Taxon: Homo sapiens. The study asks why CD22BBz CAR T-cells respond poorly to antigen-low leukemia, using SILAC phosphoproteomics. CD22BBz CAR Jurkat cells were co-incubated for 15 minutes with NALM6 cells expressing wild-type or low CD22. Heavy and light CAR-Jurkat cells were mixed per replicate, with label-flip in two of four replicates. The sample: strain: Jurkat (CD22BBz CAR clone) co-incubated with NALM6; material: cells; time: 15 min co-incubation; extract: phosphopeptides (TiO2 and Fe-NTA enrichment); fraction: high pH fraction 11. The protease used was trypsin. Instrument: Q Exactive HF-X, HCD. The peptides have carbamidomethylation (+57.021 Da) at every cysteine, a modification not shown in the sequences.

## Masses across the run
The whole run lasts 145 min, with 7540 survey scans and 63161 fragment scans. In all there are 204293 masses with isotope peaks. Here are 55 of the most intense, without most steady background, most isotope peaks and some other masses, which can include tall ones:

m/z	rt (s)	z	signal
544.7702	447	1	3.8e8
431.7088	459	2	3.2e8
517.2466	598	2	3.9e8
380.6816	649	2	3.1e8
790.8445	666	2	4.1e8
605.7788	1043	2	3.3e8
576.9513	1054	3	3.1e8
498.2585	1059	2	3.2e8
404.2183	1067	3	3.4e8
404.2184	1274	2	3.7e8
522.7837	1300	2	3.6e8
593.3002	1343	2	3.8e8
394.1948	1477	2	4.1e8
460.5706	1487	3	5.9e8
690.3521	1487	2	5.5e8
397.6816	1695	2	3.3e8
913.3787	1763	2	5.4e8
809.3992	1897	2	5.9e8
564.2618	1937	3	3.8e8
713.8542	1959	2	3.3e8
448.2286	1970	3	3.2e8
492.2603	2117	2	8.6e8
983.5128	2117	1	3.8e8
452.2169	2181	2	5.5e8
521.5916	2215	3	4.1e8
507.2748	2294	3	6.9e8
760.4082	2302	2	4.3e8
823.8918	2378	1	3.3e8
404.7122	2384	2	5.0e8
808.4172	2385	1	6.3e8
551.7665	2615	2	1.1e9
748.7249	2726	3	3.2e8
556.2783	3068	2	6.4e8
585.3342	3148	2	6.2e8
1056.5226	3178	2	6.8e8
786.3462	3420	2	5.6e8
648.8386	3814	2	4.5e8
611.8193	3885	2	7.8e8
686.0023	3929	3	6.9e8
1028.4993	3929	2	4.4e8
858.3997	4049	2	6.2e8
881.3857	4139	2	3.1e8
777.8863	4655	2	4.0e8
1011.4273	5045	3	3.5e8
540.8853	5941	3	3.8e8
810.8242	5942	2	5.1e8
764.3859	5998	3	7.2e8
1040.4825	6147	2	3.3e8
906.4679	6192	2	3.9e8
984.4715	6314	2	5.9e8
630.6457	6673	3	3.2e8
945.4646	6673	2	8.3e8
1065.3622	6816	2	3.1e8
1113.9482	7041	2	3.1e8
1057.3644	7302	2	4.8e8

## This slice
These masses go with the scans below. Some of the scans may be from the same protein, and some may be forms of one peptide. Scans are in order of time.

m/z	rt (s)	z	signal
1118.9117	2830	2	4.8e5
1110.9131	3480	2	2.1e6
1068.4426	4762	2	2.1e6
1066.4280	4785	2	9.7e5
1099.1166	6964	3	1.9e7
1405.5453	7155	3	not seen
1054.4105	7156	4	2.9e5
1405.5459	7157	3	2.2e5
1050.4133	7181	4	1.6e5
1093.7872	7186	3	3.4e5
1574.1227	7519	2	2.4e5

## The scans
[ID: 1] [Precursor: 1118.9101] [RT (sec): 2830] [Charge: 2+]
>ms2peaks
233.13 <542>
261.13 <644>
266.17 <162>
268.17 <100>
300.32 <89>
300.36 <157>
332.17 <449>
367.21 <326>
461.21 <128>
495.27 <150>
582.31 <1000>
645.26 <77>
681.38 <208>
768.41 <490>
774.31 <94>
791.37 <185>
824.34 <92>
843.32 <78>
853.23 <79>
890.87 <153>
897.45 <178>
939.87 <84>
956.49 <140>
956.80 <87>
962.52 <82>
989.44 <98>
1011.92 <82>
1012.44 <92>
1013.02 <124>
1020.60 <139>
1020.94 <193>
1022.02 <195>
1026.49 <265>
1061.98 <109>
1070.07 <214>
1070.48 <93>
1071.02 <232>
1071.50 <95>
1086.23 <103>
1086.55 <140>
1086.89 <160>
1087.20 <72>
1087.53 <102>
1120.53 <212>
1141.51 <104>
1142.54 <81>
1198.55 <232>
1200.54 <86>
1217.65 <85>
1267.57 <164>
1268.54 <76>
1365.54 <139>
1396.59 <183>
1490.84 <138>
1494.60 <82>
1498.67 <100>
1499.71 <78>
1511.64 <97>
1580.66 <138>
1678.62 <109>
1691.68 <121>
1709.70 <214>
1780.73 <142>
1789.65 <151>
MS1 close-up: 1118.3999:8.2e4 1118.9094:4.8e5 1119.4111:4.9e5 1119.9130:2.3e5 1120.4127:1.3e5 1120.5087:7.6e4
Shortlist:
- M[Oxidation]LAES[Phospho]DES[Phospho]GDEESVSQTDK[Label:2H(4)] [secure]
Protein: Oxysterol-binding protein 1 (OSBP, P22059)
Annotated peaks: 266.17 y2, 367.21 y3, 495.27 y4, 582.31 y5, 681.38 y6, 768.41 y7, 897.45 y8, 1026.49 y9, 1141.51 y10, 1198.55 y11, 1365.54 y12, 1494.60 y13, 261.13 b2, 332.17 b3, 461.21 b4, 1267.57 y12-H3PO4, 1396.59 y13-H3PO4, 1511.64 y14-H3PO4, 1678.62 y15-H3PO4, 939.87 y17-H3PO4++, 268.17 b3-CH4SO, 645.26 b6-H3PO4, 774.31 b7-H3PO4, 233.13 a2

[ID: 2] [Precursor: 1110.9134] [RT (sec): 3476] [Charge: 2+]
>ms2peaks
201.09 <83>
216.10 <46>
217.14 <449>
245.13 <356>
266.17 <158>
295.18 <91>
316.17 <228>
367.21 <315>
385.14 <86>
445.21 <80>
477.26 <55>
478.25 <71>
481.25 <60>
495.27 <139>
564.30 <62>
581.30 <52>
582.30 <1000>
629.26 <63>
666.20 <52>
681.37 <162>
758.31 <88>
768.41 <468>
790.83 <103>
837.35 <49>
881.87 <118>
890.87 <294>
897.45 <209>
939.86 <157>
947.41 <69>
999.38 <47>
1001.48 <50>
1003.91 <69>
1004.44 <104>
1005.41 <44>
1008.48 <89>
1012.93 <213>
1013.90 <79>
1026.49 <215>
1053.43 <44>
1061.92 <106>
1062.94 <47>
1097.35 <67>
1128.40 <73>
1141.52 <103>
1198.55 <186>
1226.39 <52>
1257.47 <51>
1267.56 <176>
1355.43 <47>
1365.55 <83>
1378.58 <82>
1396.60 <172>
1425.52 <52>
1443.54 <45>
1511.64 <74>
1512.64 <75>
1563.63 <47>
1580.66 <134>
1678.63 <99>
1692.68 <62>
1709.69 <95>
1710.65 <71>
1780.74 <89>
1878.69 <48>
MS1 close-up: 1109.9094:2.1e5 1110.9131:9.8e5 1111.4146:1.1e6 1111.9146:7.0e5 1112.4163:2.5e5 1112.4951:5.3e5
Relative to scan 1, this peptide measures about 15.99 Da lighter. The peaks in common include that scan's y5, y6, y7, y8, y9, y10, y11 and y12. Moved by the same mass: scan 1's b2 to 245.13, b3 to 316.17, b4 to 445.21.
Shortlist:
- MLAES[Phospho]DES[Phospho]GDEESVSQTDK[Label:2H(4)] [secure]
Protein: Oxysterol-binding protein 1 (OSBP, P22059)
Annotated peaks: 266.17 y2, 367.21 y3, 495.27 y4, 582.30 y5, 681.37 y6, 768.41 y7, 897.45 y8, 1026.49 y9, 1141.52 y10, 1198.55 y11, 1365.55 y12, 245.13 b2, 316.17 b3, 445.21 b4, 477.26 y4-H2O, 478.25 y4-NH3, 564.30 y5-H2O, 1008.48 y9-H2O, 1267.56 y12-H3PO4, 1396.60 y13-H3PO4, 1511.64 y14-H3PO4, 1678.63 y15-H3PO4, 939.86 y17-H3PO4++, 629.26 b6-H3PO4, 758.31 b7-H3PO4, 1097.35 b10-H3PO4, 1226.39 b11-H3PO4, 1355.43 b12-H3PO4, 217.14 a2, 1061.92 precursor-H3PO4++, 201.09 int(AE), 216.10 int(SQ), 1512.64 y14-H3PO4 isotope

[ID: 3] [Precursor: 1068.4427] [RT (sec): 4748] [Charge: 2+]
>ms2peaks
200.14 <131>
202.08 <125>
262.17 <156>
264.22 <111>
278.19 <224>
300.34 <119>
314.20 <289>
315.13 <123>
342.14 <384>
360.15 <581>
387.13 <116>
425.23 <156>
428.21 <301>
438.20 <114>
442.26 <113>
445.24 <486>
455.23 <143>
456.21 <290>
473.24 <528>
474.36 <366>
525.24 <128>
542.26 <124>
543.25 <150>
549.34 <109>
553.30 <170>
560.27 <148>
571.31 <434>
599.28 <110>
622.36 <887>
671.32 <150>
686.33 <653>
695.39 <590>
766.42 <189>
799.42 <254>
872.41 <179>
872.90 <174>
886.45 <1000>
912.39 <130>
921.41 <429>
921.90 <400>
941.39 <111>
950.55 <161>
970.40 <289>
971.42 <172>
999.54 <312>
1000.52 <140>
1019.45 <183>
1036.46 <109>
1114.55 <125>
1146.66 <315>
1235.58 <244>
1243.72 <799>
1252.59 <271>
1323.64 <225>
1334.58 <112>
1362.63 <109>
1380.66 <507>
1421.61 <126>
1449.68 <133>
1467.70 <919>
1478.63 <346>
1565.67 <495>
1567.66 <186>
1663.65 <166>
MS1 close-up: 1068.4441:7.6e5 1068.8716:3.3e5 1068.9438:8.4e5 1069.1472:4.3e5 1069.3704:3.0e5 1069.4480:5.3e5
Shortlist:
- TGSNISGAS[Phospho]S[Phospho]DISLDEQYK[Label:2H(4)] [secure]
Protein: Oxysterol-binding protein 1 (OSBP, P22059)
Annotated peaks: 314.20 y2, 442.26 y3, 571.31 y4, 686.33 y5, 799.42 y6, 886.45 y7, 999.54 y8, 1114.55 y9, 1663.65 y14, 360.15 b4, 473.24 b5, 560.27 b6, 425.23 y3-NH3, 553.30 y4-H2O, 1421.61 y12-H3PO4, 1478.63 y13-H3PO4, 1565.67 y14-H3PO4, 342.14 b4-H2O, 455.23 b5-H2O, 456.21 b5-NH3, 542.26 b6-H2O, 543.25 b6-NH3, 599.28 b7-H2O, 445.24 a5, 1019.45 precursor-H3PO4++, 202.08 int(SN)

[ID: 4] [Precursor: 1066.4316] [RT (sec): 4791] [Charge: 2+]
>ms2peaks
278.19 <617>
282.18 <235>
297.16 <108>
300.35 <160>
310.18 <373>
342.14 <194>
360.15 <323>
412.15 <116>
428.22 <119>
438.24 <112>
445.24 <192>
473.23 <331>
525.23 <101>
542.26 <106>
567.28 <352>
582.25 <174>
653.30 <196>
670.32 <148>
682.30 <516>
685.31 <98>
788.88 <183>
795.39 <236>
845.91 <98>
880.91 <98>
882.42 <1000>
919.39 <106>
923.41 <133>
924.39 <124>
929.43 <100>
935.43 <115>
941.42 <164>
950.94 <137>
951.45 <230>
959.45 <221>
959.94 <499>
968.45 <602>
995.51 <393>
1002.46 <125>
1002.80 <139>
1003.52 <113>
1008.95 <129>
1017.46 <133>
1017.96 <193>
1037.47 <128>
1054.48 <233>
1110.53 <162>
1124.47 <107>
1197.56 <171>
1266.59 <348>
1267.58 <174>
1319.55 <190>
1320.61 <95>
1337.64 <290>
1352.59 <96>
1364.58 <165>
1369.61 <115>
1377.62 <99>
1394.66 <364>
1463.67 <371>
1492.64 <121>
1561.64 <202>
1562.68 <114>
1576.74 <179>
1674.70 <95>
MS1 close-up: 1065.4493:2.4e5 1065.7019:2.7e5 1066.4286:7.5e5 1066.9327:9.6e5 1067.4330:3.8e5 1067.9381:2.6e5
Relative to scan 3, this peptide measures about 4.02 Da lighter. The peaks in common include that scan's b4 and b5. Shifted by that mass: scan 3's y2 to 310.18, y3 to 438.24, y4 to 567.28, y5 to 682.30, y6 to 795.39.
Shortlist:
- TGSNIS[Phospho]GAS[Phospho]SDISLDEQYK [probable]
Protein: Oxysterol-binding protein 1 (OSBP, P22059)
Annotated peaks: 310.18 y2, 438.24 y3, 567.28 y4, 682.30 y5, 795.39 y6, 882.42 y7, 995.51 y8, 1110.53 y9, 1197.56 y10, 1364.58 y11, 1492.64 y13, 360.15 b4, 473.23 b5, 1266.59 y11-H3PO4, 1337.64 y12-H3PO4, 1394.66 y13-H3PO4, 1561.64 y14-H3PO4, 342.14 b4-H2O, 542.26 b6-H3PO4, 670.32 b8-H3PO4, 1352.59 b14-H3PO4, 445.24 a5, 1017.46 precursor-H3PO4++, 1017.96 precursor-H3PO4++ isotope

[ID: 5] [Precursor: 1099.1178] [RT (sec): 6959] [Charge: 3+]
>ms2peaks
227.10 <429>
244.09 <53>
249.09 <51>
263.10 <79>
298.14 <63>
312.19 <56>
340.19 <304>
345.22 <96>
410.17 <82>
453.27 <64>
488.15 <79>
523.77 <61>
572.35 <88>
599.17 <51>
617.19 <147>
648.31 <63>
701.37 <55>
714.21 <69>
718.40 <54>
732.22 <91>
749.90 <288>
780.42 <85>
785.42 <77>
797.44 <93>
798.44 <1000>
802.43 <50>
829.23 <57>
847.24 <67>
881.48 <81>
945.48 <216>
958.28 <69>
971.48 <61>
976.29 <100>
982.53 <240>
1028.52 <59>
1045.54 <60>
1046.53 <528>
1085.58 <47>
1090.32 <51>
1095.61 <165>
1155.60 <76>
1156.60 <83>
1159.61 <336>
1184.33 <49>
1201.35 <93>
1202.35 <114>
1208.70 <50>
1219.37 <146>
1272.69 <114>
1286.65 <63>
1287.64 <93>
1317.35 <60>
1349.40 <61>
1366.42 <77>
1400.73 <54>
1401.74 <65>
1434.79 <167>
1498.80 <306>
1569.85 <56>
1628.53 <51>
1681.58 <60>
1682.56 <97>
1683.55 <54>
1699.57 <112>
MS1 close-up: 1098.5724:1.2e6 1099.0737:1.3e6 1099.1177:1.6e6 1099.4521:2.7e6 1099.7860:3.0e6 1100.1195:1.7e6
Shortlist:
- GDMS[Phospho]DEDDENEFFDAPEIITM[Oxidation]PENLGHK[Label:2H(4)] [secure]
Protein: Oxysterol-binding protein 1 (OSBP, P22059)
Annotated peaks: 345.22 y3, 572.35 y5, 798.44 y7, 945.48 y8, 1046.53 y9, 523.77 y9++, 1159.61 y10, 1272.69 y11, 1401.74 y12, 701.37 y12++, 1498.80 y13, 749.90 y13++, 785.42 y14++, 1317.35 b11, 780.42 y7-H2O, 881.48 y8-CH4SO, 982.53 y9-CH4SO, 1028.52 y9-H2O, 1095.61 y10-CH4SO, 1208.70 y11-CH4SO, 1434.79 y13-CH4SO, 488.15 b5-H3PO4, 617.19 b6-H3PO4, 847.24 b8-H3PO4, 976.29 b9-H3PO4, 1090.32 b10-H3PO4, 1219.37 b11-H3PO4, 1628.53 b14-H3PO4, 1699.57 b15-H3PO4, 227.10 int(PE), 244.09 int(EN), 249.09 int(TM[Oxidation]), 263.10 int(FD), 298.14 int(APE), 340.19 int(PEI), 410.17 int(FFD), 453.27 int(PEII), 648.31 int(PENLGH)

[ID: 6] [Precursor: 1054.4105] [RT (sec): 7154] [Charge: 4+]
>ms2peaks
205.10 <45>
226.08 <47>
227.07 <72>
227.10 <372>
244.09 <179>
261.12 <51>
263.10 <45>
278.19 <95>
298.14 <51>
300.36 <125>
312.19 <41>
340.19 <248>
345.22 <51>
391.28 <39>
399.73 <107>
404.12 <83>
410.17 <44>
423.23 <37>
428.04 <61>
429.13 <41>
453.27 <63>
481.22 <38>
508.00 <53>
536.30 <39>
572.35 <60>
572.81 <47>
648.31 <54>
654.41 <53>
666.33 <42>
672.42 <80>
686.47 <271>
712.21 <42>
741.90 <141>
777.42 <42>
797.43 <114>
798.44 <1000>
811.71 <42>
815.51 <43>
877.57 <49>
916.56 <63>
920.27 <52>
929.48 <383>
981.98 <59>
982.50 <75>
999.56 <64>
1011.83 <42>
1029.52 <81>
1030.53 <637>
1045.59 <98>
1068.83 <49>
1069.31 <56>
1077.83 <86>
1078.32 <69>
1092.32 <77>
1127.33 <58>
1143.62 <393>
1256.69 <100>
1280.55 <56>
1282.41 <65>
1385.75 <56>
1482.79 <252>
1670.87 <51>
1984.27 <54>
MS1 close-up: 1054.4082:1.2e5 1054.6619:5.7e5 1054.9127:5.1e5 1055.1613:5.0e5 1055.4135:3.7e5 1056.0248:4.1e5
Against scan 5, this peptide measures about 919.28 Da heavier. The peaks in common include scan 5's y3, y5 and y7.
Shortlist:
- DQCCS[Phospho]GK[Label:2H(4)]GDM[Oxidation]S[Phospho]DEDDENEFFDAPEIITMPENLGHK[Label:2H(4)] [probable]
Protein: Oxysterol-binding protein 1 (OSBP, P22059)
Annotated peaks: 345.22 y3, 572.35 y5, 798.44 y7, 399.73 y7++, 929.48 y8, 1030.53 y9, 1143.62 y10, 1256.69 y11, 1385.75 y12, 1482.79 y13, 741.90 y13++, 777.42 y14++, 244.09 b2, 404.12 b3, 226.08 b2-H2O, 227.07 b2-NH3, 712.21 b12-H3PO4++, 1077.83 b18-H3PO4++, 1282.41 b21-H3PO4++, 227.10 int(PE), 263.10 int(FD), 298.14 int(APE), 340.19 int(PEI), 410.17 int(FFD), 453.27 int(PEII), 648.31 int(PENLGH)

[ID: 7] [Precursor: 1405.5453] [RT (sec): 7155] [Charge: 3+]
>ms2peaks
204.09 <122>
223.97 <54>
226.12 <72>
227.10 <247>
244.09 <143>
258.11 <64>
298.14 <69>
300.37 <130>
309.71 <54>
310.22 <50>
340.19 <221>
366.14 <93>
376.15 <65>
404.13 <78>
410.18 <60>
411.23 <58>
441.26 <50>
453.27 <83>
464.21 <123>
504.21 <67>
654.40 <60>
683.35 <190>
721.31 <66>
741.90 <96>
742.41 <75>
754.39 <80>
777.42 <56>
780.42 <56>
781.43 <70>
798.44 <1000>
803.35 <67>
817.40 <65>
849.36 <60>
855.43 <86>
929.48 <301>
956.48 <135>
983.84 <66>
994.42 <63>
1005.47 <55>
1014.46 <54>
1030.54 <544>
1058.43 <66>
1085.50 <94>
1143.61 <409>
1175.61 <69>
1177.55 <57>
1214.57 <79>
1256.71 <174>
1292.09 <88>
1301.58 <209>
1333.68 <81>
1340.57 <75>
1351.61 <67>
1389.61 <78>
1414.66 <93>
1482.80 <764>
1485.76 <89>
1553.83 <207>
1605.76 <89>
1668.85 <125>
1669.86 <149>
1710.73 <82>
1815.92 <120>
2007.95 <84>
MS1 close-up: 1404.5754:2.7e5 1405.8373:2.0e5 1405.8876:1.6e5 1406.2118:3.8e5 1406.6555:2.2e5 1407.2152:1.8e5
The same neutral mass as scan 6, at another charge and at about the same time. The peaks in common include that scan's y7, y8, y9, y10, y11, y13, y13++ and y14++.
Shortlist:
- DQCCS[Phospho]GK[Label:2H(4)]GDM[Oxidation]S[Phospho]DEDDENEFFDAPEIITMPENLGHK[Label:2H(4)] [probable]
Protein: Oxysterol-binding protein 1 (OSBP, P22059)
Annotated peaks: 798.44 y7, 929.48 y8, 1030.54 y9, 1143.61 y10, 1256.71 y11, 1482.80 y13, 741.90 y13++, 1553.83 y14, 777.42 y14++, 1668.85 y15, 1815.92 y16, 244.09 b2, 404.13 b3, 227.10 int(PE), 298.14 int(APE), 340.19 int(PEI), 410.18 int(FFD), 411.23 int(APEI), 453.27 int(PEII), 1669.86 y15 isotope

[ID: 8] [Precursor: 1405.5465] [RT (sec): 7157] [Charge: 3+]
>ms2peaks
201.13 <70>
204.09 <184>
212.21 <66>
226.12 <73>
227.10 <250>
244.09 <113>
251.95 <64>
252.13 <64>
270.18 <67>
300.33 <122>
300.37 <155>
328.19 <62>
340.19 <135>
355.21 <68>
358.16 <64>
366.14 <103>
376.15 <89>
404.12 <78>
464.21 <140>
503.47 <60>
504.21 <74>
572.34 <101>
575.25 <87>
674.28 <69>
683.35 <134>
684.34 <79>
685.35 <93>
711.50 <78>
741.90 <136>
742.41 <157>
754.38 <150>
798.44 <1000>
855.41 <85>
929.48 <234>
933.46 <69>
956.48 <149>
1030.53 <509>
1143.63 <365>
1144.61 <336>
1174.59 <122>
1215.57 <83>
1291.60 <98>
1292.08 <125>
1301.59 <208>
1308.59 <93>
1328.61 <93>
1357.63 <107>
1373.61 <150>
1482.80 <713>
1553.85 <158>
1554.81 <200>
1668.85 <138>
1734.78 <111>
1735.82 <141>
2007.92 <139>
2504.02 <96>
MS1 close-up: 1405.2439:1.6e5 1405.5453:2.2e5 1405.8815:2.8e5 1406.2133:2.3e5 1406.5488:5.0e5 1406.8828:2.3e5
The same precursor as scan 7 and at about the same time. Shared peaks include scan 7's y7, y8, y9, y10, y13, y13++, y14 and y15.
Shortlist:
- DQCCS[Phospho]GK[Label:2H(4)]GDM[Oxidation]S[Phospho]DEDDENEFFDAPEIITMPENLGHK[Label:2H(4)] [probable]
Protein: Oxysterol-binding protein 1 (OSBP, P22059)
Annotated peaks: 572.34 y5, 798.44 y7, 929.48 y8, 1030.53 y9, 1143.63 y10, 1482.80 y13, 741.90 y13++, 1553.85 y14, 1668.85 y15, 244.09 b2, 404.12 b3, 328.19 y3-NH3, 227.10 int(PE), 340.19 int(PEI), 742.41 y13++ isotope

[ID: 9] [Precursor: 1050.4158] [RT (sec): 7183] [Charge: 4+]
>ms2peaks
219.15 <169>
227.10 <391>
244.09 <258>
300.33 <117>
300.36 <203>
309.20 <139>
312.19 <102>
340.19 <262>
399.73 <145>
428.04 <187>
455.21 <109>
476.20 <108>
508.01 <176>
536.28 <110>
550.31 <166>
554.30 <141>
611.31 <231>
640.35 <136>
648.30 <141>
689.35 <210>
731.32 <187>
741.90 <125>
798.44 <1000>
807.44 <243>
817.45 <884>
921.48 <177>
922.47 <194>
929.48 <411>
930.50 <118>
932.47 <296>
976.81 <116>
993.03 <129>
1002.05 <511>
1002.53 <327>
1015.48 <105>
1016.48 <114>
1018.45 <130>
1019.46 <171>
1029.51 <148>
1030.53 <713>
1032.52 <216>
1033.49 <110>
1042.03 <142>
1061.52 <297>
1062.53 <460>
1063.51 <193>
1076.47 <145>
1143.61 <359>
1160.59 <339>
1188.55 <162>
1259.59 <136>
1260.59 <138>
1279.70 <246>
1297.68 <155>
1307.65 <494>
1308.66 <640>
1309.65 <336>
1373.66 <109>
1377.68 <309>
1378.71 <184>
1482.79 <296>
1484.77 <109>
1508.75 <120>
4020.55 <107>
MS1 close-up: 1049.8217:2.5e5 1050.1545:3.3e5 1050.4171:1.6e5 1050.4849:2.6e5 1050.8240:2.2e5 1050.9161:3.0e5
Compared with scan 6, this peptide measures about 15.98 Da lighter. Recurring here: scan 6's b2, y7, y7++, y8, y9, y10, y13 and y13++.
Shortlist:
- DQCCS[Phospho]GK[Label:2H(4)]GDMS[Phospho]DEDDENEFFDAPEIITMPENLGHK[Label:2H(4)] [uncertain]
Protein: Oxysterol-binding protein 1 (OSBP, P22059), if the peptide is right
Annotated peaks: 798.44 y7, 399.73 y7++, 929.48 y8, 1030.53 y9, 1143.61 y10, 1482.79 y13, 741.90 y13++, 244.09 b2, 340.19 int(PEI)

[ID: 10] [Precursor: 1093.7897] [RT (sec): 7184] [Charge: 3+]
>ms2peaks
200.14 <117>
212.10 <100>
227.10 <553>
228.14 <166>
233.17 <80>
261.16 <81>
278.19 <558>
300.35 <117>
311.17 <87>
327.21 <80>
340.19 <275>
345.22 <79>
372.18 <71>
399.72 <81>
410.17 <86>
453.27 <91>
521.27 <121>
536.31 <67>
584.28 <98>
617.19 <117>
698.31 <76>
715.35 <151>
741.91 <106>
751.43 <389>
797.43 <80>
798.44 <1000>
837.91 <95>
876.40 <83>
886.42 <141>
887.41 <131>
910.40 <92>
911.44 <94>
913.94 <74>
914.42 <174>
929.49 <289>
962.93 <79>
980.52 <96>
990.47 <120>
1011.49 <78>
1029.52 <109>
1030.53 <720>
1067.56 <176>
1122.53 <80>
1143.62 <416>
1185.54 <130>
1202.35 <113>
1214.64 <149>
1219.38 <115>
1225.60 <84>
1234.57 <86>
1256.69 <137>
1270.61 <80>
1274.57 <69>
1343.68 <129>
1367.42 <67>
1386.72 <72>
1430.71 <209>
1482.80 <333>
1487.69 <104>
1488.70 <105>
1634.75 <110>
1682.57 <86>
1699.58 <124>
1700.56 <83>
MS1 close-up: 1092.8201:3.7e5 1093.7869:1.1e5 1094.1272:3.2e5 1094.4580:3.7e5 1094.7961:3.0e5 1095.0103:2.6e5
Relative to scan 5, this peptide measures about 15.98 Da lighter. The peaks in common include that scan's y3 and y7. Shifted by that mass: that scan's y8 to 929.49, y9 to 1030.53, y10 to 1143.62, y11 to 1256.69, y13 to 1482.80.
Shortlist:
- GDMS[Phospho]DEDDENEFFDAPEIITMPENLGHK[Label:2H(4)] [probable]
Protein: Oxysterol-binding protein 1 (OSBP, P22059)
Annotated peaks: 345.22 y3, 798.44 y7, 399.72 y7++, 929.49 y8, 1030.53 y9, 1143.62 y10, 1256.69 y11, 1482.80 y13, 741.91 y13++, 1225.60 y21++, 327.21 y3-H2O, 1274.57 y22-NH3++, 617.19 b6-H3PO4, 1219.38 b11-H3PO4, 1699.58 b15-H3PO4, 340.19 int(PEI), 410.17 int(FFD), 453.27 int(PEII)

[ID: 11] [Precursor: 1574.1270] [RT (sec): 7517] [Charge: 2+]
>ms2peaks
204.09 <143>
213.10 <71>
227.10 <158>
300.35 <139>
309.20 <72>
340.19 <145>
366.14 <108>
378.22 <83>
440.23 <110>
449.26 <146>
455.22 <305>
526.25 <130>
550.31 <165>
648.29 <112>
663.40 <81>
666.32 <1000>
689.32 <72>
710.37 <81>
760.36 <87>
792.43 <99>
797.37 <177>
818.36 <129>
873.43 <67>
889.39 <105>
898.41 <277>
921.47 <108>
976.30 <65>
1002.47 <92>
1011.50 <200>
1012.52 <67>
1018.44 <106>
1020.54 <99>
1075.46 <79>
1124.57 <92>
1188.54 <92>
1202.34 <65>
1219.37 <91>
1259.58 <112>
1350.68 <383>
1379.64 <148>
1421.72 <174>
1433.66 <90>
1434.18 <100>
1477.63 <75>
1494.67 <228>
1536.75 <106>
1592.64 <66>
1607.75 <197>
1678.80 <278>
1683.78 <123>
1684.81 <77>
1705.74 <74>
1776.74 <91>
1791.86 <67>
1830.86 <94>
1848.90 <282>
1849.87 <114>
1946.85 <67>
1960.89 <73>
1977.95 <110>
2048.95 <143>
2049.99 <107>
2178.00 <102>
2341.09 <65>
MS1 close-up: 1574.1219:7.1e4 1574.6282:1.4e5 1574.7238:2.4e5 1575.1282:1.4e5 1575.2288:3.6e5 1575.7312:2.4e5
Against scan 10, the neutral mass is about 132.11 Da lighter. Moved by the same mass: scan 10's y7 to 666.32 (y6 here), y8 to 797.37 (y7 here), y9 to 898.41 (y8 here), y10 to 1011.50 (y9 here), y11 to 1124.57 (y10 here).
Shortlist:
- GDMS[Phospho]DEDDENEFFDAPEIITMPENLGH [probable]
Protein: Oxysterol-binding protein 1 (OSBP, P22059)
Annotated peaks: 213.10 y2, 440.23 y4, 666.32 y6, 797.37 y7, 898.41 y8, 1011.50 y9, 1124.57 y10, 1350.68 y12, 1421.72 y13, 1536.75 y14, 1830.86 y16, 760.36 y14-NH3++, 976.30 b9-H3PO4, 1219.37 b11-H3PO4, 340.19 int(PEI)

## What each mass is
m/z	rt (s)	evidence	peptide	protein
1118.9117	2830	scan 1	M[Oxidation]LAES[Phospho]DES[Phospho]GDEESVSQTDK[Label:2H(4)]	OSBP
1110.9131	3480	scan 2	MLAES[Phospho]DES[Phospho]GDEESVSQTDK[Label:2H(4)]	OSBP
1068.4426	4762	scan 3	TGSNISGAS[Phospho]S[Phospho]DISLDEQYK[Label:2H(4)]	OSBP
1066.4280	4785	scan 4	TGSNIS[Phospho]GAS[Phospho]SDISLDEQYK	OSBP
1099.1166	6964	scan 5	GDMS[Phospho]DEDDENEFFDAPEIITM[Oxidation]PENLGHK[Label:2H(4)]	OSBP
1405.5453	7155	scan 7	DQCCS[Phospho]GK[Label:2H(4)]GDM[Oxidation]S[Phospho]DEDDENEFFDAPEIITMPENLGHK[Label:2H(4)]	OSBP
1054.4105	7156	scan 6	DQCCS[Phospho]GK[Label:2H(4)]GDM[Oxidation]S[Phospho]DEDDENEFFDAPEIITMPENLGHK[Label:2H(4)]	OSBP
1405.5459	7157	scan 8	DQCCS[Phospho]GK[Label:2H(4)]GDM[Oxidation]S[Phospho]DEDDENEFFDAPEIITMPENLGHK[Label:2H(4)]	OSBP
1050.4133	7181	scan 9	DQCCS[Phospho]GK[Label:2H(4)]GDMS[Phospho]DEDDENEFFDAPEIITMPENLGHK[Label:2H(4)] (uncertain)	OSBP, if the peptide is right
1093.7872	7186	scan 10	GDMS[Phospho]DEDDENEFFDAPEIITMPENLGHK[Label:2H(4)]	OSBP
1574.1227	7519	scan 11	GDMS[Phospho]DEDDENEFFDAPEIITMPENLGH	OSBP

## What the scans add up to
- Scans 1, 2, 3, 4, 5, 6, 7, 8, 10 and 11: 5 peptides of Oxysterol-binding protein 1 (OSBP, P22059). These scans cover residues 186-204, 341-375 and 377-395 of its 807 residues. Scan 9 may belong here too.